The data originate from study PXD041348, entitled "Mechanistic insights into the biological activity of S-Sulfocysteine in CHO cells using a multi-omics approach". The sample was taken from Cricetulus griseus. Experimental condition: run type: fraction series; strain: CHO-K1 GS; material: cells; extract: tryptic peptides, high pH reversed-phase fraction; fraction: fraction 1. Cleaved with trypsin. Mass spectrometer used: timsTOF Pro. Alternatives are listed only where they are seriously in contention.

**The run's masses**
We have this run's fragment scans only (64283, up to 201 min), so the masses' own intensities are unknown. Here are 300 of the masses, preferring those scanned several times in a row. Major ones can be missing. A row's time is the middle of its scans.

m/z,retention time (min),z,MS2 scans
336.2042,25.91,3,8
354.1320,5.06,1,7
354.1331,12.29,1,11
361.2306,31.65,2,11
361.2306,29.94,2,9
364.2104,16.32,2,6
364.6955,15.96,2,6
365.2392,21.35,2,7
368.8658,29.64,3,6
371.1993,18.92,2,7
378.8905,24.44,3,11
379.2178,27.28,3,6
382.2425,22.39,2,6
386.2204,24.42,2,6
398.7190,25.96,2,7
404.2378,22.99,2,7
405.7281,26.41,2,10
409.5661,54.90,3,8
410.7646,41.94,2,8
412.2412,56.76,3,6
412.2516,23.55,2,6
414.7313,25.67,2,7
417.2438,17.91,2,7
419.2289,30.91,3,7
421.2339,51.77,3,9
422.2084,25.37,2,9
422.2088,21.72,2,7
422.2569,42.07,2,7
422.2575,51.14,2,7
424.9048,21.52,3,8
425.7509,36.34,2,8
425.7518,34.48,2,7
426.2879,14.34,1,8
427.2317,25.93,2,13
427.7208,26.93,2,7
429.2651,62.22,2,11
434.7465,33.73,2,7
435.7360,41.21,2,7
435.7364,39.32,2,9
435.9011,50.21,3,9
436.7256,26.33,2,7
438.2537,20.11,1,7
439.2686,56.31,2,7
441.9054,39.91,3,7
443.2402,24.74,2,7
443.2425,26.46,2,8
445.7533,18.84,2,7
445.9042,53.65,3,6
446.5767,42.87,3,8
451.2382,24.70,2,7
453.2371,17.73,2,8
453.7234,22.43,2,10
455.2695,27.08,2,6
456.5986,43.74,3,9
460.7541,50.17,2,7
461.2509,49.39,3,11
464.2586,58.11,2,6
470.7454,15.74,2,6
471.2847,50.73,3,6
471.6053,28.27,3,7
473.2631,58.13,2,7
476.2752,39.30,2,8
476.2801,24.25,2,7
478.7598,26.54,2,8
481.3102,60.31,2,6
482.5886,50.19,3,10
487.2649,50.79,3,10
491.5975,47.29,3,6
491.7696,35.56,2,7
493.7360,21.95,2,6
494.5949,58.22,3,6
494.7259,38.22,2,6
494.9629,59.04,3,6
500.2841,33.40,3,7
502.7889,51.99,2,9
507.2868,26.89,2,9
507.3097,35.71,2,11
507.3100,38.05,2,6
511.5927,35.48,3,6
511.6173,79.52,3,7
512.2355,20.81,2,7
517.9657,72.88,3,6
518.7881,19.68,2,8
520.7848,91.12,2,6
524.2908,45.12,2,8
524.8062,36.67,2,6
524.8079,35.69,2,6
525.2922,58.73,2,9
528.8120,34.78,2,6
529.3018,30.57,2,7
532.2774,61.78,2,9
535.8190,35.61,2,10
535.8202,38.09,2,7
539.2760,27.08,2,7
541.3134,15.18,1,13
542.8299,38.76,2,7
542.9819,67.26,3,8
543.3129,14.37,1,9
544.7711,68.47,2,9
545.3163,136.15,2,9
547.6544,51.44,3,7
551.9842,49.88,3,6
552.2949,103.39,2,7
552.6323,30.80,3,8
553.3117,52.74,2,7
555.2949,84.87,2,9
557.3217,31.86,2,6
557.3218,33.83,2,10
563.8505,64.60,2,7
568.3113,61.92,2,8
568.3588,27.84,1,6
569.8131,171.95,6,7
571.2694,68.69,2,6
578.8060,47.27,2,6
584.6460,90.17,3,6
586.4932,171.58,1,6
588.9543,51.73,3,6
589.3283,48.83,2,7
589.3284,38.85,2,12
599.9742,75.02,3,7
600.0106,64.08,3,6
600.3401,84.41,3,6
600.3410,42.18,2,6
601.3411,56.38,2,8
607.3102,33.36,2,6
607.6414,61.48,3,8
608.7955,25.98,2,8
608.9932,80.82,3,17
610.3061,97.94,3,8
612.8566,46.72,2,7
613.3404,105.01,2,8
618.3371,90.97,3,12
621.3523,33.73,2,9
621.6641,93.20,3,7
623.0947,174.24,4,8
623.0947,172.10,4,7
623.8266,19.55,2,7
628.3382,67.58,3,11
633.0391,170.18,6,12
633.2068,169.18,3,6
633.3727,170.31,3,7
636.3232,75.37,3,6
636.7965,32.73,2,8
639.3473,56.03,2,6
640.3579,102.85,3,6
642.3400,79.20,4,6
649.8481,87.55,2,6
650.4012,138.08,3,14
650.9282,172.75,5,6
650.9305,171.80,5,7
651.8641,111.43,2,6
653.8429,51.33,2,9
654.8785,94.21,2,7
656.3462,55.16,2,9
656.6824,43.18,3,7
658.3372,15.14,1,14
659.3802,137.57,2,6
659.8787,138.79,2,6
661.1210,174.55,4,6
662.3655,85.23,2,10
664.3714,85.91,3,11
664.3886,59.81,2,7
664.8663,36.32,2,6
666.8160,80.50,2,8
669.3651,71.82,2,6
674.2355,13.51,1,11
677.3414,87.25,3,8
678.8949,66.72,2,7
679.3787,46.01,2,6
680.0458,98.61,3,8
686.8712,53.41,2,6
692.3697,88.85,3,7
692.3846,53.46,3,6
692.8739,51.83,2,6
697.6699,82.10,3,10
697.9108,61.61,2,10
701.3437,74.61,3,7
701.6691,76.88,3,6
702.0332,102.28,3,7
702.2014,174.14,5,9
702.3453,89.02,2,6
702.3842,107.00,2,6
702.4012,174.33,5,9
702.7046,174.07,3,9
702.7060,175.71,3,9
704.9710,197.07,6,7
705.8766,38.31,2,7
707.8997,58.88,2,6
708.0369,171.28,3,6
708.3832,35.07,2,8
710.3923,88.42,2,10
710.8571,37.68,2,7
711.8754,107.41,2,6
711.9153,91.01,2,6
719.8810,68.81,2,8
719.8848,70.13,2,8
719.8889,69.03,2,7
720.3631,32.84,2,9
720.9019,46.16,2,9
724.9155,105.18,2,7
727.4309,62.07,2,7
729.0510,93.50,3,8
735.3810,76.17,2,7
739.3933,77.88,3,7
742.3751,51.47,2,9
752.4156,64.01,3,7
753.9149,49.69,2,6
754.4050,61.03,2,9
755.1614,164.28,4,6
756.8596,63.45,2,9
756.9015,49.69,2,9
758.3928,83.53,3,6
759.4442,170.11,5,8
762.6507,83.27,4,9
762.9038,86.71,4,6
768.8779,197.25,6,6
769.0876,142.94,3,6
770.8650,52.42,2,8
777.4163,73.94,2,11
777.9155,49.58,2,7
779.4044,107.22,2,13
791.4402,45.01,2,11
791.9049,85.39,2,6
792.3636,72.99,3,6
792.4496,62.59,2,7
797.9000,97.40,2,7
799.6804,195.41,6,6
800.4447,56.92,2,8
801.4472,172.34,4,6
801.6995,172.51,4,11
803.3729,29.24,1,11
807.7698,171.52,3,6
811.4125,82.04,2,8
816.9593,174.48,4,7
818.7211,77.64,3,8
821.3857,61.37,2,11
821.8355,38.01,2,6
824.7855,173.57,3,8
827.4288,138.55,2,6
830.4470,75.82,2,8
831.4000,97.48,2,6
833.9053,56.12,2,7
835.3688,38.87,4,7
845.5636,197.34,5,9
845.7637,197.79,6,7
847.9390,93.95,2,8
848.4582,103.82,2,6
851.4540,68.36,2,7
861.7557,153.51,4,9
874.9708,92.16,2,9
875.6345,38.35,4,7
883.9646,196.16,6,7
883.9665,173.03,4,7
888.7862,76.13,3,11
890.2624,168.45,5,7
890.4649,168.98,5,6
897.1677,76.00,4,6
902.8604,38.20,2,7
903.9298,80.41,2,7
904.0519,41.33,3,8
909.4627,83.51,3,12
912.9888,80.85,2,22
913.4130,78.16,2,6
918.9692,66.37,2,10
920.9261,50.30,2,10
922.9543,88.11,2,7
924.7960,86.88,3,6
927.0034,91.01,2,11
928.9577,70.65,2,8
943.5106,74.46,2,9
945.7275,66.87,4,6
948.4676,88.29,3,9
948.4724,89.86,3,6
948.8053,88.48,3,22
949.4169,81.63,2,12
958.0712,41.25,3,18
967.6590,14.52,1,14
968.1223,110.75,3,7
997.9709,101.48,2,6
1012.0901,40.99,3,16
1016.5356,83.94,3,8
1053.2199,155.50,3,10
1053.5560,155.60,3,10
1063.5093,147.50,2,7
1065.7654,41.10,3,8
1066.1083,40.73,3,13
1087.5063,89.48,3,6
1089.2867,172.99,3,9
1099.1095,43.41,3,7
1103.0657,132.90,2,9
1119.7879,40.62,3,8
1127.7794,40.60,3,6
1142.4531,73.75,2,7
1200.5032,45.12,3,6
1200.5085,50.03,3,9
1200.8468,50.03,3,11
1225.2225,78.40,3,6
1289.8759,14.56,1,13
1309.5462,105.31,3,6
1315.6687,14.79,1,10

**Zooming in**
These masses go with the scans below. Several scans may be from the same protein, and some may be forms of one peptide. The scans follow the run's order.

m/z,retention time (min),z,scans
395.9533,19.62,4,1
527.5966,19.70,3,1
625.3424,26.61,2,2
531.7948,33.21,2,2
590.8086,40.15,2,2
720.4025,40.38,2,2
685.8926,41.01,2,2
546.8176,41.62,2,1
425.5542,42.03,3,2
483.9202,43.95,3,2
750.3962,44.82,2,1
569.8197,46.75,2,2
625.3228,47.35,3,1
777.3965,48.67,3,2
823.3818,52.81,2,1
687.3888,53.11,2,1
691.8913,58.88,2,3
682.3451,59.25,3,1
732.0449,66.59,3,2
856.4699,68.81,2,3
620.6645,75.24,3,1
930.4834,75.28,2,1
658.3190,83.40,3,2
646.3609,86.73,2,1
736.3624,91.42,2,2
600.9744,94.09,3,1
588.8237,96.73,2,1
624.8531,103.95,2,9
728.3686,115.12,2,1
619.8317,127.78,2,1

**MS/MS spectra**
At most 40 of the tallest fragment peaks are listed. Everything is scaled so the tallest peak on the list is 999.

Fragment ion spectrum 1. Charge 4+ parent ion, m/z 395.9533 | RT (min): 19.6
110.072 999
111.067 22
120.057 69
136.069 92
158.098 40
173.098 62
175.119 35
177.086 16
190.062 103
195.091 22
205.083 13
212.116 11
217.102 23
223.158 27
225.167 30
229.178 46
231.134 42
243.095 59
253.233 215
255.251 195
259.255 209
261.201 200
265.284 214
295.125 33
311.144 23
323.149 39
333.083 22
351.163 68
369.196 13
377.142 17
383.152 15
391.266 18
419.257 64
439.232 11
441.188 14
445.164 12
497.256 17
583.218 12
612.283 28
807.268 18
Candidates, best first:
  (+304.21)-NLEGNHDQHGR [high, 98%]
Matched peaks: 110.072 = imm H; 175.119 = y1; 369.196 = y3; 391.266 = a1; 419.257 = b1; 497.256 = y4; 612.283 = y5

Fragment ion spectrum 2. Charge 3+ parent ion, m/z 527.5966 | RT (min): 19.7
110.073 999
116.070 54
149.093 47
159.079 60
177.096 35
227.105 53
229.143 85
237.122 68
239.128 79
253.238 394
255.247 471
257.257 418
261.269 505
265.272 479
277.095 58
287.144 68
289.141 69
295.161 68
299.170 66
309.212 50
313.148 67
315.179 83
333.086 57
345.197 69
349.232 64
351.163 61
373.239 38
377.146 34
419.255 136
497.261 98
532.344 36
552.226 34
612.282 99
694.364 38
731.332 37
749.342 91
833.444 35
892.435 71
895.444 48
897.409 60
The same neutral mass as scan 1, at another charge and at about the same time. Recurring here: scan 1's b1, y4 and y5.
Candidates, best first:
  (+304.21)-NLEGNHDQHGR [high, 99%]
Matched peaks: 110.073 = imm H; 419.255 = b1; 497.261 = y4; 532.344 = b2; 612.282 = y5; 731.332 = y6-H2O; 749.342 = y6

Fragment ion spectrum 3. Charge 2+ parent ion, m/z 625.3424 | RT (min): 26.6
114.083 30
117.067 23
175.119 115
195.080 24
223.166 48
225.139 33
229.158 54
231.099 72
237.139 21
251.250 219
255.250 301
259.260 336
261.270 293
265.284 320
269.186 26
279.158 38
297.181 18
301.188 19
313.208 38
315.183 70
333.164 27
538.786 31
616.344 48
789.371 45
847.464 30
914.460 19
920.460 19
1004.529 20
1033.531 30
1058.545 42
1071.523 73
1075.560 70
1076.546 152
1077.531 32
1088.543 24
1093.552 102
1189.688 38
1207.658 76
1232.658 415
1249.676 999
Candidates, best first:
  (+304.21)-EQREVER [very low, 20%]
  (+304.21)-RQEELDR [very low, 20%]
The evidence is split between these peptides.
Matched peaks for the first candidate: 175.119 = y1; 616.344 = precursor-H2O++; 847.464 = b4; 1058.545 = b6-NH3; 1075.560 = b6; 1249.676 = precursor

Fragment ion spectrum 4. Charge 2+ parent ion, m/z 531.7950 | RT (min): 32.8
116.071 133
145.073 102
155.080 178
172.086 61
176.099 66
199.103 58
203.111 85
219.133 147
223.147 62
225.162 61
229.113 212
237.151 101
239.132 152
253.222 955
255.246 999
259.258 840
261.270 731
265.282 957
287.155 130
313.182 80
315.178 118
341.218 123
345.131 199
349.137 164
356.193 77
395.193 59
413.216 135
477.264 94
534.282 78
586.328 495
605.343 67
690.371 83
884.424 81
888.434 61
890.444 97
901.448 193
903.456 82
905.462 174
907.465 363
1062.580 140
Candidates, best first:
  (+304.21)-GDGVGPTR [fairly high, 90%]
Matched peaks: 356.193 = y3-NH3; 413.216 = y4-NH3; 477.264 = b2; 534.282 = b3; 586.328 = y6; 690.371 = b5; 1062.580 = precursor

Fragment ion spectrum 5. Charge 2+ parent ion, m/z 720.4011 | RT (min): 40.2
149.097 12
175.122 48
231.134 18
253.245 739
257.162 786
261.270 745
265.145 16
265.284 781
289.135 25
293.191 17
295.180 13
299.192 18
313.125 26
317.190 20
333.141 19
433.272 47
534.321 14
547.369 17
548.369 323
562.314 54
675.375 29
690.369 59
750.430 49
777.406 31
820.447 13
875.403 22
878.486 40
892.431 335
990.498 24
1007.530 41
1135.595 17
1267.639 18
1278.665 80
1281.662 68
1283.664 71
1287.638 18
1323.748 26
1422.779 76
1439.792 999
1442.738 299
Candidates, best first:
  (+304.21)-QEQSDPK(+304.21) [high, 99%]
Matched peaks: 433.272 = b1; 534.321 = a2; 548.369 = y2; 562.314 = b2; 690.369 = b3; 750.430 = y4; 777.406 = b4; 875.403 = b5-NH3; 878.486 = y5; 892.431 = b5; 990.498 = y6-NH3; 1007.530 = y6; 1439.792 = precursor

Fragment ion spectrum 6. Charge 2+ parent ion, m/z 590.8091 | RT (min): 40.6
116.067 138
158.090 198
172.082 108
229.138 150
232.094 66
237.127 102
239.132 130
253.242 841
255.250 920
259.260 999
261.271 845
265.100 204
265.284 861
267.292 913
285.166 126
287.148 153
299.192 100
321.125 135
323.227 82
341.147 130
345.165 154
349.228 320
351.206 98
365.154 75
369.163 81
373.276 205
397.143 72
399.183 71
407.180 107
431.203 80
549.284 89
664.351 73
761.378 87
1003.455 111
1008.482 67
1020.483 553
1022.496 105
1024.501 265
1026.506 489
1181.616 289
Candidates, best first:
  (+304.21)-DELQSER [very low, 35%]
Matched peaks: 158.090 = y1-NH3; 549.284 = b2; 761.378 = y6

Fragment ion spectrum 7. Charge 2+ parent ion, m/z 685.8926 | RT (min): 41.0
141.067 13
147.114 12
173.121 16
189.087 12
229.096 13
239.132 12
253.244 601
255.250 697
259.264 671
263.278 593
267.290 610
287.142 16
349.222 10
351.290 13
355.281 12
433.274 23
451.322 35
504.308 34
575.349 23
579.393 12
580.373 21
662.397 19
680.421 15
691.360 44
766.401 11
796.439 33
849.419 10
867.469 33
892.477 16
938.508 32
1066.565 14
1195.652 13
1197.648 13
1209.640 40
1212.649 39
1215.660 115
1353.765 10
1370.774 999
Candidates, best first:
  (+304.21)-QAASEEK(+304.21) [fairly high, 90%]
Matched peaks: 433.274 = b1; 451.322 = y1; 504.308 = b2; 575.349 = b3; 580.373 = y2; 796.439 = y4; 867.469 = y5; 938.508 = y6; 1370.774 = precursor

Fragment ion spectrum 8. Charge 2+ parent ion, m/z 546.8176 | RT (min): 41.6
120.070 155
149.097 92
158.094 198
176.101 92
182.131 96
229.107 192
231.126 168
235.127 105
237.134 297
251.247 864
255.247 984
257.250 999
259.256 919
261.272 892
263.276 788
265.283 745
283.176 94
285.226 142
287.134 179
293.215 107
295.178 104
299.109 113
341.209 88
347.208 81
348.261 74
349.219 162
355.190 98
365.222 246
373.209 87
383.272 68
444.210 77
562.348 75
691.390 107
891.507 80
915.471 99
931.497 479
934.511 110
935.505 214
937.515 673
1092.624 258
Candidates, best first:
  (+304.21)-AVSEQVR [fairly high, 90%]
Matched peaks: 158.094 = y1-NH3; 348.261 = a1; 562.348 = b3; 691.390 = b4

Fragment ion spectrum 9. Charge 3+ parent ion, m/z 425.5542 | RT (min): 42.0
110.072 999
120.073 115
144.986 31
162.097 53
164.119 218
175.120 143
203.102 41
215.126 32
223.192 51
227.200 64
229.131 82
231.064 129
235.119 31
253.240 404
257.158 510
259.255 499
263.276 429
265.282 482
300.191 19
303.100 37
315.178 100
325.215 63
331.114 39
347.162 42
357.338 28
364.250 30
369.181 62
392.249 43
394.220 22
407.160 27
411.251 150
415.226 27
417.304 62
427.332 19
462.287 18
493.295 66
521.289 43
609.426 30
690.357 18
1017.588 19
Candidates, best first:
  (+304.21)-SEMDPHVR [fairly high, 85%]
Matched peaks: 110.072 = imm H; 175.120 = y1; 257.158 = y2-NH3; 364.250 = a1; 392.249 = b1; 394.220 = y3-NH3; 411.251 = y3; 493.295 = a2; 521.289 = b2

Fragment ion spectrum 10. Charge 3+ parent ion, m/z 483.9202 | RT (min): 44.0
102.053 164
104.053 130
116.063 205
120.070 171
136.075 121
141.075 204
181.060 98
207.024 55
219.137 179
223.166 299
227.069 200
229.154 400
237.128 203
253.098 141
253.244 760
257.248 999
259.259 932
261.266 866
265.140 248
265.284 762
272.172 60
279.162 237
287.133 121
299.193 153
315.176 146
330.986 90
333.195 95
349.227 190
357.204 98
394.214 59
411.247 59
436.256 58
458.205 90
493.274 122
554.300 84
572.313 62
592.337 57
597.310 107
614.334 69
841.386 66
Candidates, best first:
  (+304.21)-MGVEDGERPR [fairly high, 90%]
Matched peaks: 104.053 = imm M; 272.172 = y2; 279.162 = y4++; 411.247 = y3-NH3; 436.256 = b1; 493.274 = b2; 592.337 = b3; 597.310 = y5-NH3; 614.334 = y5; 841.386 = y7-NH3

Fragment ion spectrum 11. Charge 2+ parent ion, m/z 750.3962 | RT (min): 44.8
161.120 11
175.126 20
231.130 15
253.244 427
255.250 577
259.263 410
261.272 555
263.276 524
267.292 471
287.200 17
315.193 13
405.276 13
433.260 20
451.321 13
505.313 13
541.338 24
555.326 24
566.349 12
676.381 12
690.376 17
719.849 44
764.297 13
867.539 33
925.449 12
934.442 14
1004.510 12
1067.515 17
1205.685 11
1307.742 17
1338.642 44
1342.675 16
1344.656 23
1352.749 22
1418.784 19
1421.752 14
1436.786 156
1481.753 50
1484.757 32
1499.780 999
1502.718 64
Candidates, best first:
  (+304.21)-QAADEDDK(+304.21) [fairly high, 90%]
Matched peaks: 405.276 = a1; 451.321 = y1; 566.349 = y2; 690.376 = b4; 925.449 = y5; 934.442 = b6; 1067.515 = y7; 1499.780 = precursor

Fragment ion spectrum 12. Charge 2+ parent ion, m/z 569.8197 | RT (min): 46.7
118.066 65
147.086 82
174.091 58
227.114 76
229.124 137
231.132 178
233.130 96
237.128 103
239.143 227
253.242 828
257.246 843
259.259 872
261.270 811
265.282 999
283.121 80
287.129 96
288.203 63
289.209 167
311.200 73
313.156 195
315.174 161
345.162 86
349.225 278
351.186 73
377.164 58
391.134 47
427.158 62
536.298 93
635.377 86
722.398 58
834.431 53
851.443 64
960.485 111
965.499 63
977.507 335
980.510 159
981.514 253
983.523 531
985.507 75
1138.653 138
Candidates, best first:
  (+304.21)-SSGVSEIR [medium, 65%]
Matched peaks: 288.203 = y2; 536.298 = b3; 635.377 = b4; 722.398 = b5; 851.443 = b6

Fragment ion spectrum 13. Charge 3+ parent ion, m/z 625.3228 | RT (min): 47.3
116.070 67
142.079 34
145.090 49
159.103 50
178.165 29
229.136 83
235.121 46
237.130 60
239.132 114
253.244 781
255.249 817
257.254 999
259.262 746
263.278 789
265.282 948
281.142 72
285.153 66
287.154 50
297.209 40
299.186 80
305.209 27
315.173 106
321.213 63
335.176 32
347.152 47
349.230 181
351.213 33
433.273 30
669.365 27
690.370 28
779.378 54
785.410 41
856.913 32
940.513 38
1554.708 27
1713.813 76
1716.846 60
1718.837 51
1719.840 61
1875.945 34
Candidates, best first:
  (+304.21)-QAADEDDK(+304.21)SMR [low, 50%]
Matched peaks: 433.273 = b1; 690.370 = b4; 940.513 = y5

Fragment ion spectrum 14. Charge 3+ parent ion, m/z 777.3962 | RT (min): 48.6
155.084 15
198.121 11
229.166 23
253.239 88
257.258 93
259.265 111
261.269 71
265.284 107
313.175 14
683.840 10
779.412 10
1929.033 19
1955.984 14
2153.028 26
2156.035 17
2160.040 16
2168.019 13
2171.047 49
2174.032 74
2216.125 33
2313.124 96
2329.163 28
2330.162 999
Candidates, best first:
  (+304.21)-ERESAEQSSGPGPSLRPQN [low, 60%]
Matched peaks: 1955.984 = b16-NH3; 2330.162 = precursor

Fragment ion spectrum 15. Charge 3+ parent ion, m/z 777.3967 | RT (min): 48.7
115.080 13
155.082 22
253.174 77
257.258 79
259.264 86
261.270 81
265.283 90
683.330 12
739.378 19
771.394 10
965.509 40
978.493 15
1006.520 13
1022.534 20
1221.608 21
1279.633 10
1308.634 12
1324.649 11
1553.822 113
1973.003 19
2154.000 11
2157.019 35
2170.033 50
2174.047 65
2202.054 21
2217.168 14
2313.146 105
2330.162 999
Candidates, best first:
  (+304.21)-ERESAEQSSGPGPSLRPQN [fairly high, 85%]
Matched peaks: 683.330 = b10++; 771.394 = precursor-H2O+++; 965.509 = y9; 978.493 = b16-NH3++; 1006.520 = b6; 1022.534 = y10; 1221.608 = b8; 1308.634 = b9; 1324.649 = y13; 1973.003 = b16; 2330.162 = precursor

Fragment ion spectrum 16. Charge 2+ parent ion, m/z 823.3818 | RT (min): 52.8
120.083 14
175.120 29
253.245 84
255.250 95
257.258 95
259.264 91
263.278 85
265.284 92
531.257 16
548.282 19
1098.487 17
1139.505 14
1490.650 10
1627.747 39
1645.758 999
Candidates, best first:
  (+304.21)-SDSGGSSSEPFER [fairly high, 90%]
Matched peaks: 120.083 = imm F; 175.120 = y1; 531.257 = y4-NH3; 548.282 = y4; 1098.487 = b9; 1139.505 = y11; 1645.758 = precursor

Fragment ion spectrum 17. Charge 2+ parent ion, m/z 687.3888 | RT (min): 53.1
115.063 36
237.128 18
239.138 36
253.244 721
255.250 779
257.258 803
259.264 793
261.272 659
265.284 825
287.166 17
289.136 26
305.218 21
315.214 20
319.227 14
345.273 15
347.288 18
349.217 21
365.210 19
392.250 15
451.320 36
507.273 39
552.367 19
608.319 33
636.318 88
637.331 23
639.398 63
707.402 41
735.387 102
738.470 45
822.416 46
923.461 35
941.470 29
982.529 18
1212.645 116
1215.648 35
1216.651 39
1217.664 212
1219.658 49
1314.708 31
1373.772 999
Candidates, best first:
  (+304.21)-SDEVSTK(+304.21) [fairly high, 90%]
Matched peaks: 392.250 = b1; 451.320 = y1; 507.273 = b2; 552.367 = y2; 608.319 = a3; 636.318 = b3; 639.398 = y3; 735.387 = b4; 738.470 = y4; 822.416 = b5; 923.461 = b6; 982.529 = y6; 1373.772 = precursor

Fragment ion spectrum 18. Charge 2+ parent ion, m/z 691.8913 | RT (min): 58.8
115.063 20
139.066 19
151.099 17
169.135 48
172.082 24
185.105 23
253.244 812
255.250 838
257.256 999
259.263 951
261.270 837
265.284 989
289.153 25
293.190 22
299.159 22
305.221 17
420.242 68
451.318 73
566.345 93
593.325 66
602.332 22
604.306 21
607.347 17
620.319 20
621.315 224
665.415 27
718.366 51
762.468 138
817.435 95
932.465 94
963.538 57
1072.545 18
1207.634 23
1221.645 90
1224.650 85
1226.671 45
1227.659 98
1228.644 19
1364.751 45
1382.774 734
Candidates, best first:
  (+304.21)-DSNPVDK(+304.21) [fairly high, 90%]
Matched peaks: 420.242 = b1; 451.318 = y1; 566.345 = y2; 593.325 = a3; 621.315 = b3; 665.415 = y3; 718.366 = b4; 762.468 = y4; 817.435 = b5; 932.465 = b6; 963.538 = y6; 1382.774 = precursor

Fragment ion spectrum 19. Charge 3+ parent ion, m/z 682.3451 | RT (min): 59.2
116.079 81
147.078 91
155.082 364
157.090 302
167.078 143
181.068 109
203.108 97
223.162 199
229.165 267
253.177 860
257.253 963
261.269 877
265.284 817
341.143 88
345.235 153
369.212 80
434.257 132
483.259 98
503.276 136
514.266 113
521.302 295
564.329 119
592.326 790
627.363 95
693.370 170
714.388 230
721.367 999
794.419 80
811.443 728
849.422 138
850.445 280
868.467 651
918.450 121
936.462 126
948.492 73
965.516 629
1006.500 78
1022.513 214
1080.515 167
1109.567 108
Against scan 15, this peptide measures about 285.15 Da lighter. Recurring here: scan 15's y9. Moved by the same mass: scan 15's b6 to 721.367 (b4 here), b8 to 936.462 (b6 here).
Candidates, best first:
  (+304.21)-ESAEQSSGPGPSLRPQN [high, 99%]
Matched peaks: 155.082 = internal GP; 341.143 = y3-NH3; 434.257 = b1; 483.259 = y9++; 503.276 = b2-H2O; 514.266 = y4; 564.329 = a3; 592.326 = b3; 627.363 = y5; 693.370 = a4; 714.388 = y6; 721.367 = b4; 794.419 = y7-NH3; 811.443 = y7; 849.422 = b5; 850.445 = y8-H2O; 868.467 = y8; 918.450 = b6-H2O; 936.462 = b6; 948.492 = y9-NH3; 965.516 = y9; 1080.515 = b8; 1109.567 = y11

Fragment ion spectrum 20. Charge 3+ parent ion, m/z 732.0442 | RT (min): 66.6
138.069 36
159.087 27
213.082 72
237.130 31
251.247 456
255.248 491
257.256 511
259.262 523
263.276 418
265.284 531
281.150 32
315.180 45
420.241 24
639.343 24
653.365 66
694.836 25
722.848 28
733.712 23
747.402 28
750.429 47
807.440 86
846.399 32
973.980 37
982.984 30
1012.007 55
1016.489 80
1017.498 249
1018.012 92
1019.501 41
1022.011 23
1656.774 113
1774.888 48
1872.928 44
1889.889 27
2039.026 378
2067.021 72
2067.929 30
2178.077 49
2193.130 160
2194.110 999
Candidates, best first:
  (+304.21)-DGGGRGPDELEGPDSK(+304.21) [fairly high, 90%]
Matched peaks: 420.241 = b1; 653.365 = y3; 722.848 = b12++; 747.402 = b5; 750.429 = y4; 807.440 = y5; 1016.489 = b8; 1656.774 = b14; 1774.888 = y15; 2194.110 = precursor

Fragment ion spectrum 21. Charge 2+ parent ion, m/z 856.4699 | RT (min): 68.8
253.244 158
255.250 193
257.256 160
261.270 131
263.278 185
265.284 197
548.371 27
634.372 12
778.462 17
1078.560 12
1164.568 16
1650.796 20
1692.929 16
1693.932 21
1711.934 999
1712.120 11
Candidates, best first:
  (+304.21)-SLEQGDETPK(+304.21) [fairly high, 90%]
Matched peaks: 548.371 = y2; 634.372 = b3; 778.462 = y4; 1078.560 = y7; 1164.568 = b8; 1711.934 = precursor

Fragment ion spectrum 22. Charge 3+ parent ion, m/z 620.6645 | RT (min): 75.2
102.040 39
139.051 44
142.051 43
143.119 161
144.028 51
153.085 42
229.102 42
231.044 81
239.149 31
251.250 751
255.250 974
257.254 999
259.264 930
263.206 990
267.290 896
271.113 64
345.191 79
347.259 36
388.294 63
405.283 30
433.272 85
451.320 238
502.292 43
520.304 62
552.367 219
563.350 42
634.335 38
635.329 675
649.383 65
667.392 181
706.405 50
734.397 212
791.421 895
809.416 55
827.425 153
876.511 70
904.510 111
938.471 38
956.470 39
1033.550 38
Candidates, best first:
  (+304.21)-QSDVGLEC(+57.02)DTK(+304.21) [fairly high, 90%]
Matched peaks: 405.283 = a1; 433.272 = b1; 451.320 = y1; 502.292 = b2-H2O; 520.304 = b2; 552.367 = y2; 635.329 = b3; 649.383 = y3-H2O; 667.392 = y3; 706.405 = a4; 734.397 = b4; 791.421 = b5; 809.416 = y4-H2O; 827.425 = y4; 876.511 = a6; 904.510 = b6; 956.470 = y5; 1033.550 = b7

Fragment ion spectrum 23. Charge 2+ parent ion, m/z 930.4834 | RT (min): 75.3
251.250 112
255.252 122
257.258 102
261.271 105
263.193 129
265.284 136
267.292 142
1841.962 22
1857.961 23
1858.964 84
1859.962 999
Candidates, best first:
  (+304.21)-QSDVGLEC(+57.02)DTK(+304.21) [low, 60%]
Matched peaks: 1859.962 = precursor

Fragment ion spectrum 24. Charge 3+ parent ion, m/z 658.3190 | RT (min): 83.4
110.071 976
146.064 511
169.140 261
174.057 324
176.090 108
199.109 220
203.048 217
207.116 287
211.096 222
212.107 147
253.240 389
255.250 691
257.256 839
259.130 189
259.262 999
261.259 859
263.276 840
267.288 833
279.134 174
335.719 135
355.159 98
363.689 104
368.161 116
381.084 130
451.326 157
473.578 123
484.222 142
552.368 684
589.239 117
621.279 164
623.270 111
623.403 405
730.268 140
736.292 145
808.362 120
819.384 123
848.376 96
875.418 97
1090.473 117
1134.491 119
Candidates, best first:
  (+42.01)-MNPVHPENEEMATK(+304.21) [high, 99%]
Matched peaks: 110.071 = imm H; 146.064 = a1; 174.057 = b1; 451.326 = y1; 484.222 = b4; 552.368 = y2; 621.279 = b5; 623.403 = y3; 730.268 = internal PENEEM; 1090.473 = b9

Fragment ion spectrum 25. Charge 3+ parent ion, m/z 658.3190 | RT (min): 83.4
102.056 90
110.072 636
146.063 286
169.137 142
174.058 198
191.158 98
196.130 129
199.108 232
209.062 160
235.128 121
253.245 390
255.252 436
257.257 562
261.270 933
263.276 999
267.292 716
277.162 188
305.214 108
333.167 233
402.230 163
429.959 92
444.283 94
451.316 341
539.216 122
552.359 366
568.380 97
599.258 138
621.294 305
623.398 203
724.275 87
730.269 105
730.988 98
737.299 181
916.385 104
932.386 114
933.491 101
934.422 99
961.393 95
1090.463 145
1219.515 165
Same precursor as scan 24 and at about the same time. The peaks in common include scan 24's b1, b9, y1, y2 and y3.
Candidates, best first:
  (+42.01)-MNPVHPENEEMATK(+304.21) [fairly high, 90%]
Matched peaks: 102.056 = imm E; 110.072 = imm H; 146.063 = a1; 174.058 = b1; 305.214 = tag ion; 451.316 = y1; 552.359 = y2; 623.398 = y3; 730.269 = internal PENEEM; 1090.463 = b9; 1219.515 = b10

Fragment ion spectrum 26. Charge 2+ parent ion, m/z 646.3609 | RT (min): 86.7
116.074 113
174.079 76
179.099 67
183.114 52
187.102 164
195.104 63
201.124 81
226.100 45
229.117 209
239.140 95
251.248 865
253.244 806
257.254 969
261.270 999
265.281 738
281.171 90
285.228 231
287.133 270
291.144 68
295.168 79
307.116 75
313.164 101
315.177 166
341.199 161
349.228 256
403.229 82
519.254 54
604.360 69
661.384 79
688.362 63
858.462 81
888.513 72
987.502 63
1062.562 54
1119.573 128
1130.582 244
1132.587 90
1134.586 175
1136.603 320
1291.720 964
Candidates, best first:
  (+304.21)-EGLGLDVER [medium, 65%]
Matched peaks: 287.133 = y2-NH3; 403.229 = y3; 604.360 = b3; 661.384 = b4; 688.362 = y6; 858.462 = y8; 1291.720 = precursor

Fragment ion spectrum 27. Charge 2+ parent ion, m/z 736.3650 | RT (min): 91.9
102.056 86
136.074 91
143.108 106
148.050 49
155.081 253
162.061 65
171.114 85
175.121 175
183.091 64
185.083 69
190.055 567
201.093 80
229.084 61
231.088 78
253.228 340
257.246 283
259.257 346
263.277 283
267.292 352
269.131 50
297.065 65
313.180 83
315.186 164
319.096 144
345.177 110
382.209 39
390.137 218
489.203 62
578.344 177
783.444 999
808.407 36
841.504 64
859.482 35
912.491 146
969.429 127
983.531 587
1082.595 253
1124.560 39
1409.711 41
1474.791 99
Candidates, best first:
  (+42.01)-M(+15.99)EAVAEPGNLAGVR [high, 99%]
Matched peaks: 102.056 = imm E; 155.081 = internal PG; 162.061 = a1; 171.114 = internal AV; 175.121 = y1; 190.055 = b1; 319.096 = b2; 382.209 = internal PGNL; 390.137 = b3; 489.203 = b4; 783.444 = y8; 912.491 = y9; 983.531 = y10; 1082.595 = y11

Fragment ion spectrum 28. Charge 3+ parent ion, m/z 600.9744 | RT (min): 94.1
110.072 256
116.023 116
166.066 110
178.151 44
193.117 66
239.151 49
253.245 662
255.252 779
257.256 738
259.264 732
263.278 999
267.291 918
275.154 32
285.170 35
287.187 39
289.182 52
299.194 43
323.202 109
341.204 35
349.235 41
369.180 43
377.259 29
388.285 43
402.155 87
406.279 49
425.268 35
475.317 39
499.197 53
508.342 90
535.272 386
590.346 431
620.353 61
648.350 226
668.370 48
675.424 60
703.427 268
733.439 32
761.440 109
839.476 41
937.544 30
Candidates, best first:
  (+304.21)-DDILC(+57.02)PDC(+57.02)GK(+304.21) [fairly high, 90%]
Matched peaks: 508.342 = y2; 535.272 = b2; 620.353 = a3; 648.350 = b3; 668.370 = y3; 733.439 = a4; 761.440 = b4

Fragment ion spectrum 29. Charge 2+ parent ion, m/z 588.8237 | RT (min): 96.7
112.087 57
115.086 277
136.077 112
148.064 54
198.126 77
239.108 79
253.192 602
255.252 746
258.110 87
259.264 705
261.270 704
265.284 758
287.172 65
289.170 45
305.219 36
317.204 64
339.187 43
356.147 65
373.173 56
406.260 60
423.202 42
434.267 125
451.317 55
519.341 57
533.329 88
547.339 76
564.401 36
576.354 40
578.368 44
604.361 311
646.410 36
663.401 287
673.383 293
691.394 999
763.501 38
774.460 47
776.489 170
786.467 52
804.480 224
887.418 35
Candidates, best first:
  (+304.21)-ELGSLPQE [fairly high, 95%]
Matched peaks: 258.110 = y2-H2O; 356.147 = y3-NH3; 373.173 = y3; 406.260 = a1; 519.341 = a2; 547.339 = b2; 604.361 = b3; 663.401 = a4; 673.383 = b4-H2O; 691.394 = b4; 786.467 = b5-H2O; 804.480 = b5

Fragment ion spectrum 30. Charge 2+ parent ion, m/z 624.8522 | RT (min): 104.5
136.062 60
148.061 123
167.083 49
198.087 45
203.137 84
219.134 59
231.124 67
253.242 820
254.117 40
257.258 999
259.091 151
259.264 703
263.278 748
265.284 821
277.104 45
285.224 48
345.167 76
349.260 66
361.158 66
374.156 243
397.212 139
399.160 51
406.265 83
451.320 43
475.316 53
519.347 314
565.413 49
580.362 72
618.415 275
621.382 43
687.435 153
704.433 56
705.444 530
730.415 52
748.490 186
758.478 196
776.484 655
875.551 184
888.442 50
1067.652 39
Candidates, best first:
  (+304.21)-TLVSAVPEE [high, 99%]
Matched peaks: 148.061 = y1; 259.091 = y2-H2O; 277.104 = y2; 374.156 = y3; 406.265 = b1; 519.347 = b2; 618.415 = b3; 687.435 = b4-H2O; 705.444 = b4; 748.490 = a5; 758.478 = b5-H2O; 776.484 = b5; 875.551 = b6

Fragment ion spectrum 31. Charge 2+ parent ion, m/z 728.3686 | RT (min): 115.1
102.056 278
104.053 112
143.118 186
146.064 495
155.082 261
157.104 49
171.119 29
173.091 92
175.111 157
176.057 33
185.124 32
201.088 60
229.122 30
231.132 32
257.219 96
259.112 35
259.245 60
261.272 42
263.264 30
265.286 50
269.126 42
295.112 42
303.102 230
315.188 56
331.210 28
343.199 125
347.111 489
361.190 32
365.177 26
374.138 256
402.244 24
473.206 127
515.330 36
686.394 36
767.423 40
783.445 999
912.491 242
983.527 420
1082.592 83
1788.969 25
Against scan 27, this peptide measures about 15.99 Da lighter. Recurring here: that scan's y8, y9, y10 and y11. Moved by the same mass: scan 27's b2 to 303.102, b3 to 374.138, b4 to 473.206.
Candidates, best first:
  (+42.01)-MEAVAEPGNLAGVR [high, 99%]
Matched peaks: 102.056 = imm E; 104.053 = imm M; 146.064 = a1; 155.082 = internal PG; 173.091 = internal EA-CO; 201.088 = internal EA; 269.126 = internal PGN; 303.102 = b2; 331.210 = y3; 374.138 = b3; 402.244 = y4; 473.206 = b4; 515.330 = y5; 686.394 = y7; 783.445 = y8; 912.491 = y9; 983.527 = y10; 1082.592 = y11

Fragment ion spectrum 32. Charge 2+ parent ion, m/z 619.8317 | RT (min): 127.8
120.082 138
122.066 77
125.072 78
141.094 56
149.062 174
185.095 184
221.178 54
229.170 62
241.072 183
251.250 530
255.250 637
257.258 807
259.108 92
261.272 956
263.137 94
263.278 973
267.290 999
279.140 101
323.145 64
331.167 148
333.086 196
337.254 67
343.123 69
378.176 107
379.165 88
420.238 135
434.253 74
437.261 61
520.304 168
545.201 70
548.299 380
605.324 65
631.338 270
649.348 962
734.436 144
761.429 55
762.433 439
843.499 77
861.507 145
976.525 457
Candidates, best first:
  (+304.21)-DQTIVDPF [high, 98%]
Matched peaks: 120.082 = imm F; 263.137 = y2; 420.238 = b1; 520.304 = a2; 548.299 = b2; 631.338 = b3-H2O; 649.348 = b3; 734.436 = a4; 762.433 = b4; 843.499 = b5-H2O; 861.507 = b5; 976.525 = b6

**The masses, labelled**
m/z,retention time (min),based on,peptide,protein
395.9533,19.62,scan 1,(+304.21)-NLEGNHDQHGR,Dock7
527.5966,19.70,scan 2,(+304.21)-NLEGNHDQHGR,Dock7
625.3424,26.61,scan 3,(+304.21)-EQREVER (only a guess),-
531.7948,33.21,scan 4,(+304.21)-GDGVGPTR,Prrc2a
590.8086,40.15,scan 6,(+304.21)-DELQSER (only a guess),"Smc3, if the peptide is right"
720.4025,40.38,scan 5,(+304.21)-QEQSDPK(+304.21),Prrc2a
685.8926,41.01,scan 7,(+304.21)-QAASEEK(+304.21),NF-kappa-B essential modulator (A0A061HX16)
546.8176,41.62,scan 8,(+304.21)-AVSEQVR,NF-kappa-B essential modulator (A0A061HX16)
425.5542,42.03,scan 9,(+304.21)-SEMDPHVR,Dock7
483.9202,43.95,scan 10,(+304.21)-MGVEDGERPR,Prrc2a
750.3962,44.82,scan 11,(+304.21)-QAADEDDK(+304.21),Prrc2a
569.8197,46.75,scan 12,(+304.21)-SSGVSEIR (uncertain),"Hspb1, if the peptide is right"
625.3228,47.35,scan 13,(+304.21)-QAADEDDK(+304.21)SMR (only a guess),"Prrc2a, if the peptide is right"
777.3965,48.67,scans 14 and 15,(+304.21)-ERESAEQSSGPGPSLRPQN,Prrc2a
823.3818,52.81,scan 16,(+304.21)-SDSGGSSSEPFER,Prrc2a
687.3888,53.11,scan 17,(+304.21)-SDEVSTK(+304.21),Smc3
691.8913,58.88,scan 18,(+304.21)-DSNPVDK(+304.21),Dock7
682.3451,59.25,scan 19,(+304.21)-ESAEQSSGPGPSLRPQN,Prrc2a
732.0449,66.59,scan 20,(+304.21)-DGGGRGPDELEGPDSK(+304.21),Prrc2a
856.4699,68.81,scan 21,(+304.21)-SLEQGDETPK(+304.21),Prrc2a
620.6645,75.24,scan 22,(+304.21)-QSDVGLEC(+57.02)DTK(+304.21),Dnttip2
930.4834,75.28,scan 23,(+304.21)-QSDVGLEC(+57.02)DTK(+304.21) (uncertain),"Dnttip2, if the peptide is right"
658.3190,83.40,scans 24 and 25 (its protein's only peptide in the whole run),(+42.01)-MNPVHPENEEMATK(+304.21),Slc6a6 (rests on one peptide)
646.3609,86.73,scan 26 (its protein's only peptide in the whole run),(+304.21)-EGLGLDVER (uncertain),"NF-kappa-B-repressing factor (A0A8C2LD81), if the peptide is right (rests on one peptide)"
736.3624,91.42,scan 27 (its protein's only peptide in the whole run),(+42.01)-M(+15.99)EAVAEPGNLAGVR,Nubp2 (rests on one peptide)
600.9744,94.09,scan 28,(+304.21)-DDILC(+57.02)PDC(+57.02)GK(+304.21),Fhl2
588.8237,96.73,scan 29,(+304.21)-ELGSLPQE,Smc3
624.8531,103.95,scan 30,(+304.21)-TLVSAVPEE,Dock7
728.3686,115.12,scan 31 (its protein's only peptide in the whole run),(+42.01)-MEAVAEPGNLAGVR,Nubp2 (rests on one peptide)
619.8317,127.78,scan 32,(+304.21)-DQTIVDPF,Smc3

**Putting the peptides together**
- Scans 1, 2, 9, 18 and 30: 4 peptides of Dedicator of cytokinesis 7 (Dock7, A0A8C2MF64). These scans cover residues 98-114, 831-841 and 1885-1891 of its 2130 residues.
- Scans 4, 5, 10, 11, 15, 16, 19, 20 and 21: 9 peptides of Protein PRRC2A isoform X2 (Prrc2a, A0A9J7F0M1). These scans cover residues 90-96, 185-203, 209-224, 617-624, 760-772, 813-820, 970-979 and 1232-1241 of its 2174 residues. Scans 13 and 14 may belong here too.
- Scans 7 and 8: 2 peptides of NF-kappa-B essential modulator (H671_xg20765, A0A061HX16). These scans cover residues 194-200 and 236-242 of its 430 residues.
- Scans 17, 29 and 32: 3 peptides of Structural maintenance of chromosomes protein (Smc3, A0A9J7FPC2). These scans cover residues 16-23, 565-571 and 945-952 of its 1217 residues. Scan 6 may belong here too.